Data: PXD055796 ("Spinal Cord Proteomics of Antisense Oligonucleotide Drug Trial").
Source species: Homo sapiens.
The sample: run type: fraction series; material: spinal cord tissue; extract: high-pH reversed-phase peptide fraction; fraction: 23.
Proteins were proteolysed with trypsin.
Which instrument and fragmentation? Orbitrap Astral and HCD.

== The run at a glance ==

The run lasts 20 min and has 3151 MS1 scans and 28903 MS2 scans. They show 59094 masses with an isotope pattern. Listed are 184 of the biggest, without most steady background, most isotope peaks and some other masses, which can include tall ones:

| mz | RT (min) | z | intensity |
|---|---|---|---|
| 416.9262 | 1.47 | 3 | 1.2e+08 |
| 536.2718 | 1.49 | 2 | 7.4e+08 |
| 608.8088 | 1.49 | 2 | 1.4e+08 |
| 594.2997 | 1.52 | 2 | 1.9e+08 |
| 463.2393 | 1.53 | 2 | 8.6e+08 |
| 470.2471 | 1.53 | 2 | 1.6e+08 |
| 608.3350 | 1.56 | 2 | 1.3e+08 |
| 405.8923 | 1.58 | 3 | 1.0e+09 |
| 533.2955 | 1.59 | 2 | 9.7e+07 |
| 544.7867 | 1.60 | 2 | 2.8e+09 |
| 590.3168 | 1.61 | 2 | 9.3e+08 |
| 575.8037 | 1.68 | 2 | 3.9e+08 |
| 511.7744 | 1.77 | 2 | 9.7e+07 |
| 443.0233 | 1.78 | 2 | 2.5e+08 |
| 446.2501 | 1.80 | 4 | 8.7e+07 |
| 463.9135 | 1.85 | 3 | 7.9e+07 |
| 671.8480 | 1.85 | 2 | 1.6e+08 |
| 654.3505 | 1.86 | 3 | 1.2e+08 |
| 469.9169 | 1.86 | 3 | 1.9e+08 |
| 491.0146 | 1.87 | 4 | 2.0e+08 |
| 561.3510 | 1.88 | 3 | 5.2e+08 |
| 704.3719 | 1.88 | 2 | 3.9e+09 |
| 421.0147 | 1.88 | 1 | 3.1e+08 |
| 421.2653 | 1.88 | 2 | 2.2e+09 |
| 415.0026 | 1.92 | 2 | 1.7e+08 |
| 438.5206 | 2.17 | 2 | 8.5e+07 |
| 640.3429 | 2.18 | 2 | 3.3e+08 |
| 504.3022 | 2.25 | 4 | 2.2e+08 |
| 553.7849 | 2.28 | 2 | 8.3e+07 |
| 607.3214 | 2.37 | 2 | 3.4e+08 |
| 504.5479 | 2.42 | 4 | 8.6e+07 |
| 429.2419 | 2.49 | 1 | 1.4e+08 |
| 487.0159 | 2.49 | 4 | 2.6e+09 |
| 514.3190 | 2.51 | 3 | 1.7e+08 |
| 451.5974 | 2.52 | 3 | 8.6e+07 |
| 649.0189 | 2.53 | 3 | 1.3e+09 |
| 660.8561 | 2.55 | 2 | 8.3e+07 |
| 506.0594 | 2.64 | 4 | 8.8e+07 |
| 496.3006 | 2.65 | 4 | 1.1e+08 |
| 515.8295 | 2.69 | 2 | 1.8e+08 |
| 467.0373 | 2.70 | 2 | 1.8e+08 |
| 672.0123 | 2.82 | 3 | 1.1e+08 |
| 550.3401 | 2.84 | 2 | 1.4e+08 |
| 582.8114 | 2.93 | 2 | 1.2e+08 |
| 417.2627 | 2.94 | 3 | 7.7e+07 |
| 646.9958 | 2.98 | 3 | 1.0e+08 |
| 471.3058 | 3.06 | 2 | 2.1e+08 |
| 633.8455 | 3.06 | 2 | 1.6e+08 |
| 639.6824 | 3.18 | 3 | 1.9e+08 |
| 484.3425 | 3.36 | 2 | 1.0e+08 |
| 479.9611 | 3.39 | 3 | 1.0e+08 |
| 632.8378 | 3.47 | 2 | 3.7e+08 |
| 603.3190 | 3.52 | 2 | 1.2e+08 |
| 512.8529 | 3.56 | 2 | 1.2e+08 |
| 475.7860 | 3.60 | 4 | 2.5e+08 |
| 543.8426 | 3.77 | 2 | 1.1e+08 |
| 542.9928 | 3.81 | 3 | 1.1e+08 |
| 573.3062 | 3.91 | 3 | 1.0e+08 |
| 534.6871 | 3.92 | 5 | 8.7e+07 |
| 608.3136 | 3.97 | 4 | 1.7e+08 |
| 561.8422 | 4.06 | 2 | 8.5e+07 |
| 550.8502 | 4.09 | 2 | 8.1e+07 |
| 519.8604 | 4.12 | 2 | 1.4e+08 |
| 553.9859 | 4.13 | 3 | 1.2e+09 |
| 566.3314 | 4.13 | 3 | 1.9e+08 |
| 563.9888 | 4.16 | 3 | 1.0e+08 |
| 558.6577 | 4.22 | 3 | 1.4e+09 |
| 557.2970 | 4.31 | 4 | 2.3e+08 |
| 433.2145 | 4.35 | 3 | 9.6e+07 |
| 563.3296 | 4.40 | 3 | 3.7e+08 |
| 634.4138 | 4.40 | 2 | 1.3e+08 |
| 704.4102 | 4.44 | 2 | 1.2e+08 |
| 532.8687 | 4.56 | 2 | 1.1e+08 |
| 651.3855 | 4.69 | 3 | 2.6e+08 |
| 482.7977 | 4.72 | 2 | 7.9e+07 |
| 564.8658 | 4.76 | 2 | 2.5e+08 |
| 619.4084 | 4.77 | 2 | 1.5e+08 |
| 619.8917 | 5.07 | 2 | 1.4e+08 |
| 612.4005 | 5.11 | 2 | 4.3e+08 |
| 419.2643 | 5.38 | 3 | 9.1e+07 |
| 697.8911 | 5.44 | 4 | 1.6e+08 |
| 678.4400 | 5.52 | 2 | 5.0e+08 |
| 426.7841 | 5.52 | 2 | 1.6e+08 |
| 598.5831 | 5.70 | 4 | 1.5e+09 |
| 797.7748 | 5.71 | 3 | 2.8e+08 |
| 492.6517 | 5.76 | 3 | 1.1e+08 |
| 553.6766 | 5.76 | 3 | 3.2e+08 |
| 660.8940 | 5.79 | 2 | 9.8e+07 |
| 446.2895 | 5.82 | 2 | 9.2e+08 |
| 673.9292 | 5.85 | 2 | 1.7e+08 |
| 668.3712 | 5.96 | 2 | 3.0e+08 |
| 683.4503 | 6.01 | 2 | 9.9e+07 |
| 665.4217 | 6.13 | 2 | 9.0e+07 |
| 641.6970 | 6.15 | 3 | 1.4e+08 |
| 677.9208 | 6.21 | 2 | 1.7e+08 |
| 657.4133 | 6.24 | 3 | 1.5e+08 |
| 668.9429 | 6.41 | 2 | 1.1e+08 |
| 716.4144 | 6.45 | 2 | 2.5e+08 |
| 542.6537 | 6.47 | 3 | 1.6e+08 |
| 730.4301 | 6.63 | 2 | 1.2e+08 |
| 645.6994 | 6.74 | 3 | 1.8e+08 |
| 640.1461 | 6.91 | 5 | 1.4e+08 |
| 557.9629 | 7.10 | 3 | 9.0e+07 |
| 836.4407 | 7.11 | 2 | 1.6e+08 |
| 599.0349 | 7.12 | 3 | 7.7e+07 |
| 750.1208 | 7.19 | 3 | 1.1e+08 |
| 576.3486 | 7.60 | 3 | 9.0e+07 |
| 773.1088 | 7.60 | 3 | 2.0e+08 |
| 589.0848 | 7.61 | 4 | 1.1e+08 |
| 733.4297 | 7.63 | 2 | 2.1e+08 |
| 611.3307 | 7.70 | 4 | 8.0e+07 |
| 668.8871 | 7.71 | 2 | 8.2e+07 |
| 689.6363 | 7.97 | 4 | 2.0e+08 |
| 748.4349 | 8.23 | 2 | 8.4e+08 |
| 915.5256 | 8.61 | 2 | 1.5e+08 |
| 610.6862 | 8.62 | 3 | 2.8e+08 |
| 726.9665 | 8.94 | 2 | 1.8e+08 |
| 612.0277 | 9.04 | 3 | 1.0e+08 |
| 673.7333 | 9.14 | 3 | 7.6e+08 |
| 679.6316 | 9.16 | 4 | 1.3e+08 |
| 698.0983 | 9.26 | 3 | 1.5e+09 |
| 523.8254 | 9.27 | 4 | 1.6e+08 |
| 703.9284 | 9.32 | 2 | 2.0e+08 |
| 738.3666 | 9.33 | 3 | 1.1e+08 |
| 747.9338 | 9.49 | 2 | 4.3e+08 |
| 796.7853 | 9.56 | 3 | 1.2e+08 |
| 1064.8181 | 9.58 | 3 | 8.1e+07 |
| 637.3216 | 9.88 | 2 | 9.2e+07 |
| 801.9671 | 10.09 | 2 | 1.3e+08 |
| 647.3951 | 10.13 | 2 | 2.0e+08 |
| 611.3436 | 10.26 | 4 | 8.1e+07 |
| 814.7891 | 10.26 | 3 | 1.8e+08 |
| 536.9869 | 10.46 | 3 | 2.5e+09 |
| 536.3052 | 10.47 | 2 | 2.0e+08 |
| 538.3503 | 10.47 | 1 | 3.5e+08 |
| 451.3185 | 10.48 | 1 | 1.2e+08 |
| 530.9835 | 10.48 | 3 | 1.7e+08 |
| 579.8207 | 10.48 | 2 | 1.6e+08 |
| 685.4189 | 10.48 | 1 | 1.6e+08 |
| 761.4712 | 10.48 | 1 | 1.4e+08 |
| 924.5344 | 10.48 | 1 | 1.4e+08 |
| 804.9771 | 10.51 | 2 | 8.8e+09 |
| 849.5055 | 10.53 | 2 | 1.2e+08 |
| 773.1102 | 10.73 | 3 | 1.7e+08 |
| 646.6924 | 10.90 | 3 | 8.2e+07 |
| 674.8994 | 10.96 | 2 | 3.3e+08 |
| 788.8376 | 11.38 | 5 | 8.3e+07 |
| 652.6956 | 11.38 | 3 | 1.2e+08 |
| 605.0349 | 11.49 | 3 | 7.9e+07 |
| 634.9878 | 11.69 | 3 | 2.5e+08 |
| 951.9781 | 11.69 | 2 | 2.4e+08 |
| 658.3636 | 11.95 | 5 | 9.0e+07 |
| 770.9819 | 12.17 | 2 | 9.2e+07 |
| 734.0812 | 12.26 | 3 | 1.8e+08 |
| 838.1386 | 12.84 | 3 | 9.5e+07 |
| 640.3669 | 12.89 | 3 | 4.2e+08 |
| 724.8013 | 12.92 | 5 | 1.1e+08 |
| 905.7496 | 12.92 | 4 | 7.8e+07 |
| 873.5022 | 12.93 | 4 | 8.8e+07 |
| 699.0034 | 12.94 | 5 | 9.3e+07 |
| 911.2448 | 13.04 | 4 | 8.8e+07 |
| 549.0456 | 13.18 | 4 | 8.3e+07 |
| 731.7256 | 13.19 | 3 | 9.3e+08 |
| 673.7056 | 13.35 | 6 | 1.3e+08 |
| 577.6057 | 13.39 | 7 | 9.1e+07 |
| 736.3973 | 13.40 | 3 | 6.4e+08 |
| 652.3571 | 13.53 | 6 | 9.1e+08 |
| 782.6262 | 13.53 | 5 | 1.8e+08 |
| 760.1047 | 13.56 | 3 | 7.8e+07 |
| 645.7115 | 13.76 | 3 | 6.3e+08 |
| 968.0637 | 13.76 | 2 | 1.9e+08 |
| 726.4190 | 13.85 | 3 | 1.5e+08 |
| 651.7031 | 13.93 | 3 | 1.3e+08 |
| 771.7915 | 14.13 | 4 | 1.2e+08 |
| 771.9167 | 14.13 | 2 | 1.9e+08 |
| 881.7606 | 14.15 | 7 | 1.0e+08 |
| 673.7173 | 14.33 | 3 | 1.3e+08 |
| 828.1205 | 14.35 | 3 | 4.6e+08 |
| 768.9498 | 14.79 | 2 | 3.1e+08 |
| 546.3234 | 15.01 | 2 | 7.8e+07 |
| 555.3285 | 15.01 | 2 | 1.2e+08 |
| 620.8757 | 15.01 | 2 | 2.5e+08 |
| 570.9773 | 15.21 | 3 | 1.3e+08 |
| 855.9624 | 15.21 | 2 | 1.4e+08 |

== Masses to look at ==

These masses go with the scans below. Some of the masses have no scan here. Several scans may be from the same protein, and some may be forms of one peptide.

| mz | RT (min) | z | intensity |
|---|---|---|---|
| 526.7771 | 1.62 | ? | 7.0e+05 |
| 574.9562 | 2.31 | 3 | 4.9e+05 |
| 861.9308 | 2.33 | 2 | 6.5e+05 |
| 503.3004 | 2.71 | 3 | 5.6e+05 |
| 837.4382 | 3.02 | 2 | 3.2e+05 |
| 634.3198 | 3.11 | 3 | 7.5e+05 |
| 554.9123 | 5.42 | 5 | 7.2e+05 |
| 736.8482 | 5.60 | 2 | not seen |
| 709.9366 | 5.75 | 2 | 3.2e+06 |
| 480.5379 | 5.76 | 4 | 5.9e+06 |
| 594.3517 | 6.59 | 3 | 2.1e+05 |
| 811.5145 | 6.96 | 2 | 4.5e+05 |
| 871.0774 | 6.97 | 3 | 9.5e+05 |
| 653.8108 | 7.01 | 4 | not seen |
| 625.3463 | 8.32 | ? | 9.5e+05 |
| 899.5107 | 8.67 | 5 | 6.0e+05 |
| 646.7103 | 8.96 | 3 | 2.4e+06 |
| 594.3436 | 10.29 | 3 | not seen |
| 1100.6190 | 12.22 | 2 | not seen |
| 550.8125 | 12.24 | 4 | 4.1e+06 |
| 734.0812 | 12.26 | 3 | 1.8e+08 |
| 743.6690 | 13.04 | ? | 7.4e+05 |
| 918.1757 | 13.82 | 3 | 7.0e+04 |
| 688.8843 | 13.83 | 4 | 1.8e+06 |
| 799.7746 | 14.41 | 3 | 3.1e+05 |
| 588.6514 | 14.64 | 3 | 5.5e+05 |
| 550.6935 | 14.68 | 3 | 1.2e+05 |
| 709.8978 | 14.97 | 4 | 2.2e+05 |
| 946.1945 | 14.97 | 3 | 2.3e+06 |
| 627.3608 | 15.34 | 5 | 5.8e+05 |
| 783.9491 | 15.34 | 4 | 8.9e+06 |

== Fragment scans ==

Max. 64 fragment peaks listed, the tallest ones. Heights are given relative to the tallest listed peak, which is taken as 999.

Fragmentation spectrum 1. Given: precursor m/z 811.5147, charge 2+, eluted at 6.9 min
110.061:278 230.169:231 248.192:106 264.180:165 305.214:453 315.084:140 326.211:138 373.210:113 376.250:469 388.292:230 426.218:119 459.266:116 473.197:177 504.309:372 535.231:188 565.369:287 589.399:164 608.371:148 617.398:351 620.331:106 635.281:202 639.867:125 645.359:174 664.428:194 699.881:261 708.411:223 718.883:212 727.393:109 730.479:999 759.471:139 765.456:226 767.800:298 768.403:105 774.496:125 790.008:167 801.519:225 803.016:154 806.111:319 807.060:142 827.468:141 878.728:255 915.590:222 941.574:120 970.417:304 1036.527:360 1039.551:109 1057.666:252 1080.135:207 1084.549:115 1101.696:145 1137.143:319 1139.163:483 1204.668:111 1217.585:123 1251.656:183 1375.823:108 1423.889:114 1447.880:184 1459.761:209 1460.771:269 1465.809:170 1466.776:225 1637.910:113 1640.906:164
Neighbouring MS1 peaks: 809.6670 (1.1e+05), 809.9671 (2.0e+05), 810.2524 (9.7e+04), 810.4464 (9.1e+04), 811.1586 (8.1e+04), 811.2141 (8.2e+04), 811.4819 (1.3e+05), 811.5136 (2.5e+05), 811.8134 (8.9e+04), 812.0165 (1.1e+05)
What each peak is:
b1+: 376.250
b2+: 504.309
b3+: 617.398
b4+: 730.479
b5+: 801.519
y7-NH3+: 1101.696
a3+: 589.399
precursor-NH3++: 803.016
tag ion: 305.214
Shortlist:
- [TMTpro]-AQLLARVN[Deamidated]K[TMTpro] (0.65)
- [TMTpro]-AQLLARVNK[TMTpro] at M+1 (0.25)
The extra dalton could be deamidation or an isotope peak.

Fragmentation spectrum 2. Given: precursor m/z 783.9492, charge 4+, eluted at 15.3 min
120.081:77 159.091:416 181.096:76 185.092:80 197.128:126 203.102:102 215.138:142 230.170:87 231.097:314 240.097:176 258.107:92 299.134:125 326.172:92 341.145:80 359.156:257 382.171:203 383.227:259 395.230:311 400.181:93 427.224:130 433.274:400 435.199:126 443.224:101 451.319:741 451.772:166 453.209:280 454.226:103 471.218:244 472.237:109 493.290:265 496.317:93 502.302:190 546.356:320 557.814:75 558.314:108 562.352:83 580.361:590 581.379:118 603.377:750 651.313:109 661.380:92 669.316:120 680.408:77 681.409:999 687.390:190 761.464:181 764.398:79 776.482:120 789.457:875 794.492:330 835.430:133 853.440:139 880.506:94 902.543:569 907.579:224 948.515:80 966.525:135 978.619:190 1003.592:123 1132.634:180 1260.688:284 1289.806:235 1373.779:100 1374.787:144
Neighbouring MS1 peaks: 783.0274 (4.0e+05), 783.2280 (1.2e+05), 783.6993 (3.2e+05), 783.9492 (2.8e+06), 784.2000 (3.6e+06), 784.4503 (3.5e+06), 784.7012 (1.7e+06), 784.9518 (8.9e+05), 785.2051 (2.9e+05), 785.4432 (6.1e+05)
What each peak is:
y1+: 451.319
y2+: 580.361
y3+: 681.409
y4+: 794.492
y5+: 907.579
y6+: 978.619
y9+: 1289.806
y15++: 880.506
b1+: 433.274
b2+: 546.356
b3+: 603.377
b4+: 789.457
b5+: 902.543
b6+: 1003.592
b7+: 1132.634
b8+: 1260.688
b9+: 1373.779
y2-H2O+: 562.352
y4-H2O+: 776.482
a4+: 761.464
PS internal: 185.092
LT-H2O internal: 197.128
TE-CO internal: 203.102
LT internal: 215.138
TE internal: 231.097
EQ-H2O internal: 240.097
EQ internal: 258.107
PSGG internal: 299.134
TEQ-H2O internal: 341.145
TEQ internal: 359.156
APTL internal: 383.227
PSGGT internal: 400.181
PSGGTA internal: 471.218
LTEQ internal: 472.237
imm W: 159.091
b9+ iso1: 1374.787
Shortlist:
- [TMTpro]-QIGWLTEQLPSGGTAPTLALLTEK[TMTpro] (0.99)

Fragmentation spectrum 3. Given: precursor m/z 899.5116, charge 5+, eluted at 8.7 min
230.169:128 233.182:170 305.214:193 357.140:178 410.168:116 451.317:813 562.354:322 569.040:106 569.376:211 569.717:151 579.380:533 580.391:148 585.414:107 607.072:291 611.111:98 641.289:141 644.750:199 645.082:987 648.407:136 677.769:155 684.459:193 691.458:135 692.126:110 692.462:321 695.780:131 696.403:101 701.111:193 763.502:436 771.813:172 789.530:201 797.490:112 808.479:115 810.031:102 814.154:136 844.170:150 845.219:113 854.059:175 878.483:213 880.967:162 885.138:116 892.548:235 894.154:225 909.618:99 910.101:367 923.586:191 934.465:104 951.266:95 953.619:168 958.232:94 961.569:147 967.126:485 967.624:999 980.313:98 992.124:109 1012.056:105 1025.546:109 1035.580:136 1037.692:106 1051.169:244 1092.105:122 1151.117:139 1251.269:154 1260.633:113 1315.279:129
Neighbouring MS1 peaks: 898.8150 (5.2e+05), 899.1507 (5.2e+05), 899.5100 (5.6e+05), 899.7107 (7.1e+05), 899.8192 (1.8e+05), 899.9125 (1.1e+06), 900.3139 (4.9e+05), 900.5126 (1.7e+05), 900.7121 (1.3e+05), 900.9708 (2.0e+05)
What each peak is:
y1+: 451.317
y2+: 579.380
y3+: 692.462
y4+: 763.502
y5+: 892.548
b2++: 585.414
b4++: 684.459
b6++: 789.530
b7+++: 569.376
b8++: 910.101
b8+++: 607.072
b9++: 967.126
b9+++: 645.082
b11++: 1051.169
b11+++: 701.111
b13+++: 771.813
y2-NH3+: 562.354
PDGS internal: 357.140
tag ion: 305.214
b9++ iso1: 967.624
Shortlist:
- [TMTpro]-K[TMTpro]K[TMTpro]PTPIQLNPAPDGSAVNGTSSAETNLEALQK[TMTpro] (0.90)

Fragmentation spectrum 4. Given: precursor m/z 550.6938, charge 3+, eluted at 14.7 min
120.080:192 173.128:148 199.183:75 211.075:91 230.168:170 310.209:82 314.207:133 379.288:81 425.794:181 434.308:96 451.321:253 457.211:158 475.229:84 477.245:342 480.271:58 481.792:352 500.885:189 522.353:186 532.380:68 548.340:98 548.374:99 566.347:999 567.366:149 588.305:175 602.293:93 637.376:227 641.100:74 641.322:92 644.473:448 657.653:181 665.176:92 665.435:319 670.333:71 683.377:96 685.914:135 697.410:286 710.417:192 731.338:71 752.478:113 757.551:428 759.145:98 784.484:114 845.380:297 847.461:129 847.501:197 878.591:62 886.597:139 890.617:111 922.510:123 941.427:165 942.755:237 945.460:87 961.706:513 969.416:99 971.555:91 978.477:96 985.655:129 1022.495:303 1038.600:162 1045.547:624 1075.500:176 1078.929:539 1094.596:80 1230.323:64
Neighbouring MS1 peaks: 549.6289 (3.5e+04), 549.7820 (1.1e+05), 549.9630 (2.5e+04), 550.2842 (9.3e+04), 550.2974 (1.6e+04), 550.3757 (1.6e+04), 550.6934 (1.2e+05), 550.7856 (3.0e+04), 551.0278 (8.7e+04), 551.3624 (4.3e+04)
What each peak is:
y1+: 451.321
y2+: 566.347
b3+: 644.473
b4+: 757.551
b5+: 886.597
b6+: 985.655
y2-H2O+: 548.340
Shortlist:
- [TMTpro]-LLLLEVVDK[TMTpro] (0.99)

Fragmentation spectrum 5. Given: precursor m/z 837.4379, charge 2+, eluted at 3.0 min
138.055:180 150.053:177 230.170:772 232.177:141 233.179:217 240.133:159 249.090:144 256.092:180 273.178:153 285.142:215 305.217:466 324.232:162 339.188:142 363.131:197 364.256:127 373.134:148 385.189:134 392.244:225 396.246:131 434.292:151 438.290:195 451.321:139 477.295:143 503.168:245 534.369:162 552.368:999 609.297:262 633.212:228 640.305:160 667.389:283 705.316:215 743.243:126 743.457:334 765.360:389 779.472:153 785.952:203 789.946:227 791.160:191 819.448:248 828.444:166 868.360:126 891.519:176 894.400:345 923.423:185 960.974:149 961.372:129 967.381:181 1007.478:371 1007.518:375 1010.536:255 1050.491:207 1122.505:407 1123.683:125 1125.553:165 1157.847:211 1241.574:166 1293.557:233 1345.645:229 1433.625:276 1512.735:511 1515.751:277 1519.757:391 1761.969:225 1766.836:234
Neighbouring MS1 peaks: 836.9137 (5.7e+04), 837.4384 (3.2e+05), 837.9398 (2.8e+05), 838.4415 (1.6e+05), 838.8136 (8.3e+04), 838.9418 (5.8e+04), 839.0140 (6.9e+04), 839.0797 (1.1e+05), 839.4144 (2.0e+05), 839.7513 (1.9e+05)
What each peak is:
y1+: 451.321
y2+: 552.368
y3+: 667.389
b1+: 392.244
b4+: 765.360
b5+: 894.400
b6+: 1007.478
b7+: 1122.505
y1-NH3+: 434.292
y5-H2O+: 891.519
y6-NH3+: 1007.518
a1+: 364.256
precursor-H2O++: 828.444
Shortlist:
- [TMTpro]-SEEDELDTK[TMTpro] (0.99)

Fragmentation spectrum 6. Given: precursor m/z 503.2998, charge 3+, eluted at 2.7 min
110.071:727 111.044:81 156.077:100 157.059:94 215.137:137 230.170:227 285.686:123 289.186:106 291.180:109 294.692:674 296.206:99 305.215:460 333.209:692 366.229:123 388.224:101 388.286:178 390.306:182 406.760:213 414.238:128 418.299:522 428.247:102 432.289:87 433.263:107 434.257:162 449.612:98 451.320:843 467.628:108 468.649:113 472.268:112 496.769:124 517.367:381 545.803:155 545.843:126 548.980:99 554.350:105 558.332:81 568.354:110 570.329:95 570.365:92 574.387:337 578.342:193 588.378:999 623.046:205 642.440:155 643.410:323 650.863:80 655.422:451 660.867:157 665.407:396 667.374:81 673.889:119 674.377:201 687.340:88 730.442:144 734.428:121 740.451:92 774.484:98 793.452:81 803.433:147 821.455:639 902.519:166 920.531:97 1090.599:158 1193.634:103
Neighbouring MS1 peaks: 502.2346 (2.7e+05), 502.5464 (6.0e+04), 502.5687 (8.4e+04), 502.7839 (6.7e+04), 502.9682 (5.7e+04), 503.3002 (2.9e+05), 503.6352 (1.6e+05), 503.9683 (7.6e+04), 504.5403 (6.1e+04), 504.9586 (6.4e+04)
What each peak is:
y1+: 451.320
y2+: 588.378
y2++: 294.692
y4+: 774.484
y7+: 1090.599
y7++: 545.803
b1+: 418.299
b2+: 517.367
b3+: 574.387
b4+: 734.428
b5+: 821.455
b6+: 920.531
y2-H2O+: 570.365
b5-H2O+: 803.433
b6-H2O+: 902.519
a1+: 390.306
a5+: 793.452
imm H: 110.071
tag ion: 305.215
Shortlist:
- [TMTpro]-IVGC[Carbamidomethyl]SVHK[TMTpro] (0.99)

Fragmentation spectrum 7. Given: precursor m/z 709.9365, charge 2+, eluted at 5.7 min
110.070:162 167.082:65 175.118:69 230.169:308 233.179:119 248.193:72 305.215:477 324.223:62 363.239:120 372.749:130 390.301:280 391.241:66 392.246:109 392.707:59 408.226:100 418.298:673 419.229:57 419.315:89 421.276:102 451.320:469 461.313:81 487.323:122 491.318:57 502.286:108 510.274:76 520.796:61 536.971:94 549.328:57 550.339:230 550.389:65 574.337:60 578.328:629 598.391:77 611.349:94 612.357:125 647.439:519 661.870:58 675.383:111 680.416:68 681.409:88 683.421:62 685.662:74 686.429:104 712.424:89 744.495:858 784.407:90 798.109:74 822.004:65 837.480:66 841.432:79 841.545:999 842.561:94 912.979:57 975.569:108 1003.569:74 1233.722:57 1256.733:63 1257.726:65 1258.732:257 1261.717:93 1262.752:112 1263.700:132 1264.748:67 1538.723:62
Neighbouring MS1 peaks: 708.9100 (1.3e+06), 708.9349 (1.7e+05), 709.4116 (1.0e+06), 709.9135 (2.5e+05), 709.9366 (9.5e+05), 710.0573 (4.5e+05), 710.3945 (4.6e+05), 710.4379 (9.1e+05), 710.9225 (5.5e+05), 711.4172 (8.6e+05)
What each peak is:
y1+: 451.320
y2+: 550.389
y3+: 647.439
y4+: 744.495
y4++: 372.749
y5+: 841.545
y5++: 421.276
b1+: 418.298
b2+: 578.328
b3+: 675.383
a1+: 390.301
a2+: 550.339
tag ion: 305.215
Shortlist:
- [TMTpro]-LC[Carbamidomethyl]PPPVK[TMTpro] (0.99)

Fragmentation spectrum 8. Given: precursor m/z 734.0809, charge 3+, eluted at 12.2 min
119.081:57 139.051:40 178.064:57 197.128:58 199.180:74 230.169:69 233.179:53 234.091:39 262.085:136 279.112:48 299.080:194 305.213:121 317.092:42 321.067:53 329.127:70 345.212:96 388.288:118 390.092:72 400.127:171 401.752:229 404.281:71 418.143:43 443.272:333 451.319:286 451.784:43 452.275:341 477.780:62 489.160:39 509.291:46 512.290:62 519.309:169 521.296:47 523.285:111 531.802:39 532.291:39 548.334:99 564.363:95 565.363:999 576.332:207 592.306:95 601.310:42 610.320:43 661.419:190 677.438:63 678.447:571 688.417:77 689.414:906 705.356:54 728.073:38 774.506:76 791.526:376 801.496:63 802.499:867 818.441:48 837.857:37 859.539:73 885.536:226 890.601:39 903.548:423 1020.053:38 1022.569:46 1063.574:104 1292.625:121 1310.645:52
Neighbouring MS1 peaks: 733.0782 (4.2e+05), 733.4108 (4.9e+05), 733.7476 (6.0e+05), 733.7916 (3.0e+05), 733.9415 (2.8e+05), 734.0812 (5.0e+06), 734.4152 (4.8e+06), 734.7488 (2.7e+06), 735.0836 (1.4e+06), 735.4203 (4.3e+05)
What each peak is:
y1+: 451.319
y2+: 565.363
y3+: 678.447
y4+: 791.526
y5+: 890.601
b1+: 404.281
b2+: 519.309
b3+: 576.332
b4+: 689.414
b5+: 802.499
b6+: 903.548
b7+: 1063.574
b9+: 1310.645
y3-NH3+: 661.419
y4-NH3+: 774.506
b6-H2O+: 885.536
b9-H2O+: 1292.625
a3+: 548.334
precursor-H2O+++: 728.073
TC[Carbamidomethyl]-CO internal: 234.091
TC[Carbamidomethyl] internal: 262.085
C[Carbamidomethyl]C[Carbamidomethyl] internal: 321.067
tag ion: 305.213
Shortlist:
- [TMTpro]-VDGLLTC[Carbamidomethyl]C[Carbamidomethyl]SVLINK[TMTpro] (0.99)

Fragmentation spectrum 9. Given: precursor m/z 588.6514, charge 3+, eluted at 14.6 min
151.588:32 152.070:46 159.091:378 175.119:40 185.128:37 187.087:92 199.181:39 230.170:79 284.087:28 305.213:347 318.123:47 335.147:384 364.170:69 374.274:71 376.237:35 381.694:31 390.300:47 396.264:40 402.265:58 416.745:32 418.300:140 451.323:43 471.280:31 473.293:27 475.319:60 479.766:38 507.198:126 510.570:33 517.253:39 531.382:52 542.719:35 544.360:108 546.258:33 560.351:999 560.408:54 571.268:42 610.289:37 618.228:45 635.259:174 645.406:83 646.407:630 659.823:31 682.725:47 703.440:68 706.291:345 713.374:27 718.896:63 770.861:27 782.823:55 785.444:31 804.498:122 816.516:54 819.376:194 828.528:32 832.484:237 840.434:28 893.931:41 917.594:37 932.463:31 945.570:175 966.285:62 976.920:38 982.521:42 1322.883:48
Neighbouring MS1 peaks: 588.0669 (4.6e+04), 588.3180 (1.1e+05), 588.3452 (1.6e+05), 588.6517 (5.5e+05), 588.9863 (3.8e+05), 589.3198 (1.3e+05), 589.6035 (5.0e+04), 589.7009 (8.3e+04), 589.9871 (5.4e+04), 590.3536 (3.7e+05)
What each peak is:
y1+: 175.119
y2+: 335.147
y4+: 507.198
y5+: 635.259
y6+: 706.291
y7+: 819.376
y8+: 932.463
b1+: 418.300
b2+: 531.382
b3+: 646.407
b4+: 832.484
b5+: 945.570
y2-NH3+: 318.123
y5-NH3+: 618.228
a1+: 390.300
IA internal: 185.128
imm W: 159.091
tag ion: 305.213
Shortlist:
- [TMTpro]-LIDWLIAQGDC[Carbamidomethyl]R (0.99)

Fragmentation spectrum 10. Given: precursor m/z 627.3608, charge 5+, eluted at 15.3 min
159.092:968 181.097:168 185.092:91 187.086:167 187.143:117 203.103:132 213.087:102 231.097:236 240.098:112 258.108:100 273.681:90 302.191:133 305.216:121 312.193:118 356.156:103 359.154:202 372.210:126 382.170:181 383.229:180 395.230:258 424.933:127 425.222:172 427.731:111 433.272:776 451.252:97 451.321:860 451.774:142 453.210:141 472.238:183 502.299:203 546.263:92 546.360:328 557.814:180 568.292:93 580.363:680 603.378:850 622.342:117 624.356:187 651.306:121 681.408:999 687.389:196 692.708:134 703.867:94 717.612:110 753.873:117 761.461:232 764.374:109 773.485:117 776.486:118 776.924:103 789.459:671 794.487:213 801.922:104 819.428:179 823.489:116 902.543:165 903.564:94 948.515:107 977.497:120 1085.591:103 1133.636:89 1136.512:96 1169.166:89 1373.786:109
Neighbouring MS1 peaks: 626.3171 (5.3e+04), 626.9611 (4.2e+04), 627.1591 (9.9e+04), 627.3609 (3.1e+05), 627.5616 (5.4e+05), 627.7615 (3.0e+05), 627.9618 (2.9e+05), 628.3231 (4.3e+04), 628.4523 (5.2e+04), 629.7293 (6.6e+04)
Same neutral mass as scan 2, at another charge and at about the same time. Recurring here: that scan's b3+, b4+, b5+, b9+, y1+, y2+, y3+ and y4+.
What each peak is:
y1+: 451.321
y2+: 580.363
y3+: 681.408
y4+: 794.487
b1+: 433.272
b2+: 546.360
b3+: 603.378
b4+: 789.459
b5+: 902.543
b9+: 1373.786
y4-H2O+: 776.486
a4+: 761.461
PS internal: 185.092
TE-CO internal: 203.103
TE-H2O internal: 213.087
TE internal: 231.097
EQ-H2O internal: 240.098
EQ internal: 258.108
PTL internal: 312.193
TEQ internal: 359.154
APTL internal: 383.229
LTEQ internal: 472.238
imm W: 159.092
tag ion: 305.216
Shortlist:
- [TMTpro]-QIGWLTEQLPSGGTAPTLALLTEK[TMTpro] (0.90)

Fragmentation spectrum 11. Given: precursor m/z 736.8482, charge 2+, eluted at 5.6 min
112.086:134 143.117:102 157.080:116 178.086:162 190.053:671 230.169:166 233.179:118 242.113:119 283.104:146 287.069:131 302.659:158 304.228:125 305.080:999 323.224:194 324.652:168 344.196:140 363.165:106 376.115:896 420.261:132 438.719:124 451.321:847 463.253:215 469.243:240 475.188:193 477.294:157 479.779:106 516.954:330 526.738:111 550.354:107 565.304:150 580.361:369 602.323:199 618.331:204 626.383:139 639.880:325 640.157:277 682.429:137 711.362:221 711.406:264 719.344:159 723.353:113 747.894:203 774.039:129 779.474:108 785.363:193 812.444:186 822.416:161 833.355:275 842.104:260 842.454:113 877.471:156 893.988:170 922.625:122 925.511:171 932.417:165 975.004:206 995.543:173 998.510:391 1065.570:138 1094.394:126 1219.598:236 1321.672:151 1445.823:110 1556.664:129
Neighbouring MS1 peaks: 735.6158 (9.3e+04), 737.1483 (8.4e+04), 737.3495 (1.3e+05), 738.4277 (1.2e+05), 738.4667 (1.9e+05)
What each peak is:
y1+: 451.321
y2+: 580.361
y3+: 711.406
y4+: 812.444
y6+: 998.510
b1+: 190.053
b2+: 305.080
b3+: 376.115
b4+: 475.188
b2-H2O+: 287.069
Shortlist:
- [Acetyl]-M[Oxidation]DAVDATMEK[TMTpro] (0.99)

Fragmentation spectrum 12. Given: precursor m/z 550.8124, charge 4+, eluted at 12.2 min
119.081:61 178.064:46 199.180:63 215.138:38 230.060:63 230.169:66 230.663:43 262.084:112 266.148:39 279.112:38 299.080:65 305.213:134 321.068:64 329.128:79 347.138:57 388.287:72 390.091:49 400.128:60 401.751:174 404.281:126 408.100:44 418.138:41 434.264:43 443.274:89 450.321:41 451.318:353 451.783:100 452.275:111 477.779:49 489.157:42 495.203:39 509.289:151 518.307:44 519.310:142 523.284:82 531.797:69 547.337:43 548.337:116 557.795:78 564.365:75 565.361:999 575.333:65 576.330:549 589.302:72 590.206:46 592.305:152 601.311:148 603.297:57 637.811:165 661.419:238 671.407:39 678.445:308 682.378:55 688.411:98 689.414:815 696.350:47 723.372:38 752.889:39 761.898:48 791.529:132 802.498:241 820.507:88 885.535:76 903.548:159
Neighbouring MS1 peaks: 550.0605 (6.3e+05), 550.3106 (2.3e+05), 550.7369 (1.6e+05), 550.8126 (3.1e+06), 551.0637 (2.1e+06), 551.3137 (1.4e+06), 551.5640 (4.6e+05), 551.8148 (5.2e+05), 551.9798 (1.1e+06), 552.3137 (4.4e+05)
The same neutral mass as scan 8, in a different charge state and at about the same time. The peaks in common include scan 8's b3+, b4+, b5+, b6+, y1+, y2+, y3+ and y4+.
What each peak is:
y1+: 451.318
y2+: 565.361
y3+: 678.445
y4+: 791.529
b1+: 404.281
b2+: 519.310
b3+: 576.330
b4+: 689.414
b5+: 802.498
b6+: 903.548
y3-NH3+: 661.419
b4-H2O+: 671.407
b6-H2O+: 885.535
a3+: 548.337
LT internal: 215.138
TC[Carbamidomethyl] internal: 262.084
C[Carbamidomethyl]C[Carbamidomethyl] internal: 321.068
C[Carbamidomethyl]SV-H2O internal: 329.128
C[Carbamidomethyl]SV internal: 347.138
C[Carbamidomethyl]C[Carbamidomethyl]S-H2O internal: 390.091
C[Carbamidomethyl]C[Carbamidomethyl]S internal: 408.100
tag ion: 305.213
Shortlist:
- [TMTpro]-VDGLLTC[Carbamidomethyl]C[Carbamidomethyl]SVLINK[TMTpro] (0.99)

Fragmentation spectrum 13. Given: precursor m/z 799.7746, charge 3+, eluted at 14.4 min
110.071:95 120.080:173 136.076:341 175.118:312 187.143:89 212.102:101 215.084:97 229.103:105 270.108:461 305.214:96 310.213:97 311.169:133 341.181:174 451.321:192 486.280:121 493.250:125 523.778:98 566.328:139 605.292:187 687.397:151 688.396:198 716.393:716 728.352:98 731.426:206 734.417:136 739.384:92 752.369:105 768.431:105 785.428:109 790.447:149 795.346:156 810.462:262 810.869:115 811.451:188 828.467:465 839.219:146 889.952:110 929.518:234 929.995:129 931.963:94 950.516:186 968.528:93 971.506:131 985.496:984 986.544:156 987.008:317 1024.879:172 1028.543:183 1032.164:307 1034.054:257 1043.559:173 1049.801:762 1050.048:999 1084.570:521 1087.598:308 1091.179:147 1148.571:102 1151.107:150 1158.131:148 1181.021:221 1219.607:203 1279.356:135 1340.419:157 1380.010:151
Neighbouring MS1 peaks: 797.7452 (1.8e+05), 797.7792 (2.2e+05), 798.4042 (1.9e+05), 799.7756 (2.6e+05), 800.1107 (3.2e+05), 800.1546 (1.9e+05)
What each peak is:
y1+: 175.118
y7+: 731.426
y8+: 828.467
y9+: 929.518
y10+: 986.544
y11+: 1087.598
b3+: 716.393
b6+: 985.496
b7+: 1084.570
y8-NH3+: 811.451
y10-H2O+: 968.528
a3+: 688.396
PGD internal: 270.108
PGVG internal: 311.169
imm F: 120.080
imm Y: 136.076
tag ion: 305.214
Shortlist:
- [TMTpro]-TFYPGDVILTGTPPGVGVFR (0.90)

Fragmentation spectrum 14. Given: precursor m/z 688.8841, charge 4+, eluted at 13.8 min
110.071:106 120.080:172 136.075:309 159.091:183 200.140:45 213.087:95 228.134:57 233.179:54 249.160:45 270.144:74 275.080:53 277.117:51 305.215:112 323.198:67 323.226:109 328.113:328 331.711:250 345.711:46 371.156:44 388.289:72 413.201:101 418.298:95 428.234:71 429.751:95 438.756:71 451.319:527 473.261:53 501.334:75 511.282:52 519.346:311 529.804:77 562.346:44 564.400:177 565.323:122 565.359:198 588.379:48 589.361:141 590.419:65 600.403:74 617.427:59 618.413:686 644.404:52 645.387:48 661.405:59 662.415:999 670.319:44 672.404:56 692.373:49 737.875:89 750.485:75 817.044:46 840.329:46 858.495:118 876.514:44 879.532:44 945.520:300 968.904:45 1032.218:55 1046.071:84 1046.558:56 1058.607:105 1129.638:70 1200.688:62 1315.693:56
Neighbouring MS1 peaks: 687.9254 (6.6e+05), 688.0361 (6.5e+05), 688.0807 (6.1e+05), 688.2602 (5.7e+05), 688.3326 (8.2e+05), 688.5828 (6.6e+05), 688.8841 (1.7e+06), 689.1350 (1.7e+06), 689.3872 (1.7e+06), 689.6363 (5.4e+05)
What each peak is:
y1+: 451.319
y2+: 565.359
y3+: 662.415
y3++: 331.711
b1+: 418.298
b2+: 519.346
b3+: 618.413
b6+: 945.520
b7+: 1058.607
b8+: 1129.638
b9+: 1200.688
y3-H2O+: 644.404
y3-NH3+: 645.387
y3-NH3++: 323.198
b2-H2O+: 501.334
b3-H2O+: 600.403
a3+: 590.419
LN-CO internal: 200.140
PD internal: 213.087
LN internal: 228.134
NC[Carbamidomethyl] internal: 275.080
PDD internal: 328.113
TVPD internal: 413.201
imm Y: 136.075
tag ion: 305.215
Shortlist:
- [TMTpro]-LTVPDDIAANC[Carbamidomethyl]IYLNIPNK[TMTpro] (0.99)

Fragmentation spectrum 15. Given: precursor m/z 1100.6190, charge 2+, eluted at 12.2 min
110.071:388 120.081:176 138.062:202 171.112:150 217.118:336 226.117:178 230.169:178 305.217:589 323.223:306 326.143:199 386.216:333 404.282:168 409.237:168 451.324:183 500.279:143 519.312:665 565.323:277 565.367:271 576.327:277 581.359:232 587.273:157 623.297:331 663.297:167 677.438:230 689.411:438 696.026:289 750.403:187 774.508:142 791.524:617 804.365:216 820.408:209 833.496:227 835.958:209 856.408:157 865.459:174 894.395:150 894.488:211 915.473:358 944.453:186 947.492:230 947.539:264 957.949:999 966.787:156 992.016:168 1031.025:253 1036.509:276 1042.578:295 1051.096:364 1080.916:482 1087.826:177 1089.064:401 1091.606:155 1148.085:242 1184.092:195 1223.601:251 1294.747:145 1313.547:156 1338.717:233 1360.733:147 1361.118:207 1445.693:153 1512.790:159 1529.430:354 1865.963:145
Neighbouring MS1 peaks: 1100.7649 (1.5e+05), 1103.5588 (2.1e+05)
The same neutral mass as scan 8, in a different charge state and at about the same time. Shared peaks include that scan's b1+, b2+, b3+, b4+, y1+, y2+ and y4+.
What each peak is:
y1+: 451.324
y2+: 565.367
y4+: 791.524
b1+: 404.282
b2+: 519.312
b3+: 576.327
b4+: 689.411
b8+: 1223.601
y4-NH3+: 774.508
precursor-H2O++: 1091.606
Shortlist:
- [TMTpro]-VDGLLTC[Carbamidomethyl]C[Carbamidomethyl]SVLINK[TMTpro] (0.99)

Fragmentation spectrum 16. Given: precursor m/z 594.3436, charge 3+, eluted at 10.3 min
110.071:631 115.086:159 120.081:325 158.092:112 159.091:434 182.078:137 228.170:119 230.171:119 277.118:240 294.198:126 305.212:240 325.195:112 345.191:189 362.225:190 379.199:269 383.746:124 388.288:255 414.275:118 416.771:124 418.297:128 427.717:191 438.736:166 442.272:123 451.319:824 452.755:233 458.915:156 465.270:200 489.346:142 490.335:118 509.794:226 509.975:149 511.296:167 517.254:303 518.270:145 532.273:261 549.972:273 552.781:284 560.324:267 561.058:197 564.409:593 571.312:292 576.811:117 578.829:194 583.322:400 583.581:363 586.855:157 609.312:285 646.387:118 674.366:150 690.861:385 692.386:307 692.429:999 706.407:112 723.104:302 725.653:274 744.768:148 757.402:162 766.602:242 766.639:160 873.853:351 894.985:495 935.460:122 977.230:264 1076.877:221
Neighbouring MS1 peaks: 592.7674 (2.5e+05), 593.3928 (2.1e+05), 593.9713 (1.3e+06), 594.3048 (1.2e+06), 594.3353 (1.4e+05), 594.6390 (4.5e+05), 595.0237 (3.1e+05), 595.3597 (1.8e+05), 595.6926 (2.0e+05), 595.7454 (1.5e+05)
What each peak is:
y1+: 451.319
y2+: 564.409
b1+: 442.272
b2+: 571.312
b3+: 757.402
b3++: 379.199
b5++: 517.254
b6++: 552.781
b7++: 609.312
a1+: 414.275
imm H: 110.071
imm F: 120.081
imm W: 159.091
tag ion: 305.212
Shortlist:
- [TMTpro]-HEWFEAILK[TMTpro] (0.98)

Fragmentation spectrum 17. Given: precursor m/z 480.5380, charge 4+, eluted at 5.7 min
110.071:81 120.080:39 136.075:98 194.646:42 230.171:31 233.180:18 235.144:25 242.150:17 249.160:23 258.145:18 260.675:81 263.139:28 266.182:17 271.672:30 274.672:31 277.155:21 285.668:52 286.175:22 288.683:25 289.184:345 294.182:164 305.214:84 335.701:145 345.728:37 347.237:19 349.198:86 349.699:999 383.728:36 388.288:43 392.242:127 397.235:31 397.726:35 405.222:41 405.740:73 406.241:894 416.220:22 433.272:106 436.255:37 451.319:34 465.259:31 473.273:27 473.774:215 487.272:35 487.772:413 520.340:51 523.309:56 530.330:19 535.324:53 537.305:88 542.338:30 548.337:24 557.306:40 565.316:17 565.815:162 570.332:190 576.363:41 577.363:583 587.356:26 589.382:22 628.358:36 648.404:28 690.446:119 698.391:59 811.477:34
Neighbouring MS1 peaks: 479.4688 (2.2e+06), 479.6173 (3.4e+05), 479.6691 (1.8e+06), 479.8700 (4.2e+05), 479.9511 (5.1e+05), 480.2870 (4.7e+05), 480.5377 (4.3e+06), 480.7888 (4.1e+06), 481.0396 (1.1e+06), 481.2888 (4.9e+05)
What each peak is:
y1+: 451.319
y2+: 520.340
y2++: 260.675
y3+: 577.363
y3++: 289.184
y4+: 690.446
y4++: 345.728
b1+: 433.272
b2+: 570.332
b2++: 285.668
b3+: 698.391
b3++: 349.699
b4+: 811.477
b4++: 406.241
b5++: 487.772
b6++: 537.305
b7++: 565.815
b2-NH3++: 277.155
b4-H2O++: 397.235
b4-NH3++: 397.726
b7-NH3++: 557.306
a2+: 542.338
YV-CO internal: 235.144
QL internal: 242.150
YV internal: 263.139
imm H: 110.071
imm Y: 136.075
tag ion: 305.214
Shortlist:
- [TMTpro]-QHQLYVGVLGS[Dehydrated]K[TMTpro] (0.90)

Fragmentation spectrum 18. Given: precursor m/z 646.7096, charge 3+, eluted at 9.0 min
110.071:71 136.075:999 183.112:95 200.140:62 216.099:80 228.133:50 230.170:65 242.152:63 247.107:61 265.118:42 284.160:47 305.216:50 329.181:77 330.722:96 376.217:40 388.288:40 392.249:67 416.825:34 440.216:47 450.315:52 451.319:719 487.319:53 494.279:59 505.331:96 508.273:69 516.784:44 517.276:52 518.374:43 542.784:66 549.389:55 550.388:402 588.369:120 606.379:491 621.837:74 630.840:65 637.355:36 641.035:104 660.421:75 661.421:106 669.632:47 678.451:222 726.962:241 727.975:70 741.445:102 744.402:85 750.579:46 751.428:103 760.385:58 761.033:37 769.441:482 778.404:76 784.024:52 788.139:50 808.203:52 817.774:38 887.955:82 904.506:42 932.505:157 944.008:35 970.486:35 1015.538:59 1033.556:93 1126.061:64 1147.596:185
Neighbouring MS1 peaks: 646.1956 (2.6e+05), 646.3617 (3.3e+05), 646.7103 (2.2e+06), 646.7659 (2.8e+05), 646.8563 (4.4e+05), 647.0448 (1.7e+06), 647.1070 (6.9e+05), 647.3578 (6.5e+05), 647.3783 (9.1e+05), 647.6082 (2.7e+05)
What each peak is:
y1+: 451.319
y2+: 550.388
y3+: 678.451
b1+: 392.249
b2+: 505.331
b3+: 606.379
b4+: 769.441
b5+: 932.505
b6+: 1033.556
b7+: 1147.596
y3-NH3+: 661.421
b2-H2O+: 487.319
b3-H2O+: 588.369
b4-H2O+: 751.428
b6-H2O+: 1015.538
a4+: 741.445
a5+: 904.506
precursor-NH3+++: 641.035
NL-CO internal: 200.140
TN internal: 216.099
NL internal: 228.133
LQ internal: 242.152
TY-H2O internal: 247.107
TY internal: 265.118
TNL internal: 329.181
imm Y: 136.075
tag ion: 305.216
Shortlist:
- [TMTpro]-SLTYYTNLQVK[TMTpro] (0.99)

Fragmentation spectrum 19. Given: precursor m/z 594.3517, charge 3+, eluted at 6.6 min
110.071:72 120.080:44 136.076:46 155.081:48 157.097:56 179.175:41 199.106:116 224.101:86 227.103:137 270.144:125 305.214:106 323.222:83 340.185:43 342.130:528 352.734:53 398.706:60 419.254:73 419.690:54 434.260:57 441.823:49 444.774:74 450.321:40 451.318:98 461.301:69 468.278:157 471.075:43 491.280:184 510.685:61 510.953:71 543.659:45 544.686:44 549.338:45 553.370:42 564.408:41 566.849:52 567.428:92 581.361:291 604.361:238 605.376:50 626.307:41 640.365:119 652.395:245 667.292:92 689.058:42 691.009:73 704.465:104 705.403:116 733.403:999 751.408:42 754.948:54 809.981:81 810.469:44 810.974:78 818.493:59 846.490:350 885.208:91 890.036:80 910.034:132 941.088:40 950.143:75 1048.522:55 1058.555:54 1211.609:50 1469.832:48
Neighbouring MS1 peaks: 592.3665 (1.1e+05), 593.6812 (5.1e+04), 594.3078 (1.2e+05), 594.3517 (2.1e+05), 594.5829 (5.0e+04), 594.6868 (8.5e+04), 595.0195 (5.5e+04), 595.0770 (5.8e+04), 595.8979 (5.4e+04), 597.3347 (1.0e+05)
What each peak is:
y1+: 451.318
y2+: 564.408
y4+: 704.465
y4++: 352.734
y6++: 444.774
b1+: 468.278
b2+: 581.361
b3+: 652.395
a2+: 553.370
imm Y: 136.076
tag ion: 305.214
Shortlist:
- [TMTpro]-YLAPSGPSGT[Dehydrated]LK[TMTpro] (0.75)
- [TMTpro]-YLAPSGPS[Dehydrated]GTLK[TMTpro] (0.10)
These differ only in where the modification sits.

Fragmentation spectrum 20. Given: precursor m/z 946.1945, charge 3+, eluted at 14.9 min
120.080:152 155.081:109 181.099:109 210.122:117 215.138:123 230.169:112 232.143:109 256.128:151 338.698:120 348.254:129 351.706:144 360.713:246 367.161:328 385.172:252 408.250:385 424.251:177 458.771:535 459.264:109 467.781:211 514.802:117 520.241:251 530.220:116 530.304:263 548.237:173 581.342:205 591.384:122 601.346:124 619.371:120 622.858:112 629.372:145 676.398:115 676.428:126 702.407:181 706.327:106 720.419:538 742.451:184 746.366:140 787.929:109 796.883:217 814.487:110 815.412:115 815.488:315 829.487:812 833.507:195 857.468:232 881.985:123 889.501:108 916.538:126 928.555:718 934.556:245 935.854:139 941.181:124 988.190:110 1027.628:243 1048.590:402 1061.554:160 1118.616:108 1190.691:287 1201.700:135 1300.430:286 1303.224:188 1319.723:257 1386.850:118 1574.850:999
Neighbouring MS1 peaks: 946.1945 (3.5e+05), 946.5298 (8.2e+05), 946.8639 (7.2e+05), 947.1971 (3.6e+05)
What each peak is:
y2+: 232.143
y4+: 459.264
y5+: 530.304
y6+: 629.372
y7+: 742.451
y8+: 829.487
y9+: 928.555
y10+: 1027.628
y11+: 1190.691
y12+: 1319.723
y15+: 1574.850
y15++: 787.929
b3+: 619.371
b4+: 720.419
b5+: 833.507
b6+: 934.556
b7+: 1048.590
b4-H2O+: 702.407
b5-H2O+: 815.488
b6-H2O+: 916.538
a3+: 591.384
PG internal: 155.081
IT internal: 215.138
TPG internal: 256.128
PGTE internal: 385.172
PGTEY internal: 548.237
Shortlist:
- [TMTpro]-NSITLTNLTPGTEYVVSIVALNGR (0.99)

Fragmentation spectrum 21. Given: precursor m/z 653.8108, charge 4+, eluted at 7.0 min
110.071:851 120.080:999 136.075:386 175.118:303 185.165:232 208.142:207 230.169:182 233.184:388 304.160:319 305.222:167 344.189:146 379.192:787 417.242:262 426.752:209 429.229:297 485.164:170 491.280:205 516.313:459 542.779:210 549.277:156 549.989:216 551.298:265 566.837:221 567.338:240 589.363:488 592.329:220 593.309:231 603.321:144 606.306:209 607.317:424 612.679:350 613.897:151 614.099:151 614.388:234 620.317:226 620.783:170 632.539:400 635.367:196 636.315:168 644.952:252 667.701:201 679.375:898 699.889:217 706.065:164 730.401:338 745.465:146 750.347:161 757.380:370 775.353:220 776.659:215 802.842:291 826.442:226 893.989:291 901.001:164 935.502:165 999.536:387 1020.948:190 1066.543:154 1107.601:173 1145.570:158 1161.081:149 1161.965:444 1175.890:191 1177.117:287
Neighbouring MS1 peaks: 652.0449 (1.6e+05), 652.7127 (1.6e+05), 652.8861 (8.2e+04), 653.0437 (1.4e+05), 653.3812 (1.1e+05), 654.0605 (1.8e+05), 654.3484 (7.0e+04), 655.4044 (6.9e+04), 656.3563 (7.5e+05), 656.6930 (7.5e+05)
What each peak is:
y1+: 175.118
y2+: 304.160
y3+: 417.242
y4+: 516.313
y5+: 679.375
y6+: 826.442
b2+: 491.280
b3+: 620.317
b4+: 757.380
b4++: 379.192
b7++: 542.779
b11++: 750.347
b7-H2O+: 1066.543
a3+: 592.329
imm H: 110.071
imm F: 120.080
imm Y: 136.075
Shortlist:
- [TMTpro]-ADEHVIDQGDDGDNFYVIER at M+1 (0.99)

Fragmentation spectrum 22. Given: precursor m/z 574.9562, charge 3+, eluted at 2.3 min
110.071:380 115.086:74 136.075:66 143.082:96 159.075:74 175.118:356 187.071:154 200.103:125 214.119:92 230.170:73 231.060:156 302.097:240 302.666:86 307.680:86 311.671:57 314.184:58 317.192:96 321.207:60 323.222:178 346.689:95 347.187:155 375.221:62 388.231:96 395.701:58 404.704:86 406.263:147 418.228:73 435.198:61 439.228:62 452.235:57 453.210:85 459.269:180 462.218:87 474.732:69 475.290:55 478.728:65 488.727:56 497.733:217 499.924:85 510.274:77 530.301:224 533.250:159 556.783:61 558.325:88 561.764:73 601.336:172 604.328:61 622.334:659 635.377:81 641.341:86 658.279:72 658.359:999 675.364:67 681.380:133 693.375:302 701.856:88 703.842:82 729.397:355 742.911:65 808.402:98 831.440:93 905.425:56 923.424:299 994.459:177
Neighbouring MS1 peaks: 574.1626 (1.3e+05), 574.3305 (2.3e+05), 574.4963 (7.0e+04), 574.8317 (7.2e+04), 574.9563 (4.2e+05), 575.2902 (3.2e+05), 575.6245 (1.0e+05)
What each peak is:
y1+: 175.118
y3+: 317.192
y4+: 388.231
y5+: 459.269
y6+: 530.301
y7+: 601.336
y8+: 658.359
y9+: 729.397
b1+: 406.263
b3+: 622.334
b4+: 693.375
b5+: 808.402
b6+: 923.424
b7+: 994.459
y8-NH3+: 641.341
b3-H2O+: 604.328
b4-H2O+: 675.364
AA-CO internal: 115.086
AA internal: 143.082
AD-CO internal: 159.075
AD internal: 187.071
AAG internal: 200.103
AAA internal: 214.119
DD internal: 231.060
ADD internal: 302.097
Shortlist:
- [TMTpro]-TSEADDAAGAAAAAAR (0.99)

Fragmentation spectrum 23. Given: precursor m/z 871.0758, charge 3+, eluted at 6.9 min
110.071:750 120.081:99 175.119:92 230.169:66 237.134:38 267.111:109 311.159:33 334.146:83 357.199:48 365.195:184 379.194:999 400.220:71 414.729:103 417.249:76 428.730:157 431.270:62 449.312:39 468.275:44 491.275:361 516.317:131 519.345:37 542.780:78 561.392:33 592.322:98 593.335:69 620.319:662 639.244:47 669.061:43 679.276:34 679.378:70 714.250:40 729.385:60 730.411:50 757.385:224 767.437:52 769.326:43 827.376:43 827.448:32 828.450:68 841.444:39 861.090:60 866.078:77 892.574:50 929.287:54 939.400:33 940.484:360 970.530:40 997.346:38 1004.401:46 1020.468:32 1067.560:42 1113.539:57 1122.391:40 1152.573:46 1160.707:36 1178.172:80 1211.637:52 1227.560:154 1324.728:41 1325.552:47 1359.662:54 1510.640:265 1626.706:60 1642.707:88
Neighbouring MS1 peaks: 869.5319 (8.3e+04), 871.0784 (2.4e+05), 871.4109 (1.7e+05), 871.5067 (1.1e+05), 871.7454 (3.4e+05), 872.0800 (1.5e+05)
What each peak is:
y1+: 175.119
y3+: 417.249
y4+: 516.317
y5+: 679.378
y7+: 940.484
y10+: 1227.560
y14+: 1642.707
b2+: 491.275
b3+: 620.319
b4+: 757.385
b4++: 379.194
b5++: 428.730
b7++: 542.780
y3-NH3+: 400.220
y11-NH3+: 1325.552
y13-NH3+: 1510.640
b13-H2O++: 827.376
a3+: 592.322
a4+: 729.385
HV internal: 237.134
EH internal: 267.111
imm H: 110.071
imm F: 120.081
Shortlist:
- [TMTpro]-ADEHVIDQGDDGDNFYVIER (0.99)

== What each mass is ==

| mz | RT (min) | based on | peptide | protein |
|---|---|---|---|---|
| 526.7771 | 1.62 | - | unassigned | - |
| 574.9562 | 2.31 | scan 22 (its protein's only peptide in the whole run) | [TMTpro]-TSEADDAAGAAAAAAR | JMY (rests on one peptide) |
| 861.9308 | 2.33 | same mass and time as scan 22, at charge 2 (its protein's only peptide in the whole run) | [TMTpro]-TSEADDAAGAAAAAAR | JMY (rests on one peptide) |
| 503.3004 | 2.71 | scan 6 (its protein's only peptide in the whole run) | [TMTpro]-IVGC[Carbamidomethyl]SVHK[TMTpro] | HNRNPC (or a close relative) (rests on one peptide) |
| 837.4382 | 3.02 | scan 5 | [TMTpro]-SEEDELDTK[TMTpro] | PEA15 |
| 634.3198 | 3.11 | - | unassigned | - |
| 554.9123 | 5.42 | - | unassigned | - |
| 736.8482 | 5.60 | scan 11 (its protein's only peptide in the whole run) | [Acetyl]-M[Oxidation]DAVDATMEK[TMTpro] | CAPS (rests on one peptide) |
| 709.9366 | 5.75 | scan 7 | [TMTpro]-LC[Carbamidomethyl]PPPVK[TMTpro] | RAC1 (or a close relative) |
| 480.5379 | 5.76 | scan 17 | [TMTpro]-QHQLYVGVLGS[Dehydrated]K[TMTpro] | DDAH1 |
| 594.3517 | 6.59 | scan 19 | [TMTpro]-YLAPSGPSGT[Dehydrated]LK[TMTpro] (site uncertain) | FSCN1 |
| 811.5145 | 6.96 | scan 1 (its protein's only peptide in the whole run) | [TMTpro]-AQLLARVN[Deamidated]K[TMTpro] (uncertain) | TRIM9 (rests on one peptide) |
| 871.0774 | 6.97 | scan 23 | [TMTpro]-ADEHVIDQGDDGDNFYVIER | PRKAR2A |
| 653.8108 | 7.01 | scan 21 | [TMTpro]-ADEHVIDQGDDGDNFYVIER at M+1 | PRKAR2A |
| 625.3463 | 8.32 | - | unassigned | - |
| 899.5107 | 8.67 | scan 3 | [TMTpro]-K[TMTpro]K[TMTpro]PTPIQLNPAPDGSAVNGTSSAETNLEALQK[TMTpro] | MAP2K1 |
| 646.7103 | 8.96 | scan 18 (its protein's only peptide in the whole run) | [TMTpro]-SLTYYTNLQVK[TMTpro] | TMEM63A (rests on one peptide) |
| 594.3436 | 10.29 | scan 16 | [TMTpro]-HEWFEAILK[TMTpro] | PREX2 |
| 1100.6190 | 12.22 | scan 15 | [TMTpro]-VDGLLTC[Carbamidomethyl]C[Carbamidomethyl]SVLINK[TMTpro] | DDAH1 |
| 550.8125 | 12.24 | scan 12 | [TMTpro]-VDGLLTC[Carbamidomethyl]C[Carbamidomethyl]SVLINK[TMTpro] | DDAH1 |
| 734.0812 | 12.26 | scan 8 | [TMTpro]-VDGLLTC[Carbamidomethyl]C[Carbamidomethyl]SVLINK[TMTpro] | DDAH1 |
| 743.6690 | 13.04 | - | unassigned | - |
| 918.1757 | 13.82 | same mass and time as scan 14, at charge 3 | [TMTpro]-LTVPDDIAANC[Carbamidomethyl]IYLNIPNK[TMTpro] | DDAH1 |
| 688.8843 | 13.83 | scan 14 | [TMTpro]-LTVPDDIAANC[Carbamidomethyl]IYLNIPNK[TMTpro] | DDAH1 |
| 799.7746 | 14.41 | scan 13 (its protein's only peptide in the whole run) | [TMTpro]-TFYPGDVILTGTPPGVGVFR | FAHD2A (or a close relative) (rests on one peptide) |
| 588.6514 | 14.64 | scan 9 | [TMTpro]-LIDWLIAQGDC[Carbamidomethyl]R | PREX2 |
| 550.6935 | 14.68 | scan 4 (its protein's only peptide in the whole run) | [TMTpro]-LLLLEVVDK[TMTpro] | SZT2 (rests on one peptide) |
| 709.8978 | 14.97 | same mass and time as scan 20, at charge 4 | [TMTpro]-NSITLTNLTPGTEYVVSIVALNGR | FN1 |
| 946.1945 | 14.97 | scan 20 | [TMTpro]-NSITLTNLTPGTEYVVSIVALNGR | FN1 |
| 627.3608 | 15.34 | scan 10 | [TMTpro]-QIGWLTEQLPSGGTAPTLALLTEK[TMTpro] | SNTA1 |
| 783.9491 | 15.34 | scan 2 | [TMTpro]-QIGWLTEQLPSGGTAPTLALLTEK[TMTpro] | SNTA1 |

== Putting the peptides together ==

- Scans 8, 12, 14, 15 and 17: 3 peptides of N(G),N(G)-dimethylarginine dimethylaminohydrolase 1 (DDAH1, O94760). These scans cover residues 46-57, 212-230 and 268-281 of its 285 residues.
- Scans 9 and 16: 2 peptides of Phosphatidylinositol 3,4,5-trisphosphate-dependent Rac exchanger 2 protein (PREX2, Q70Z35). These scans cover residues 350-358 and 516-527 of its 1606 residues.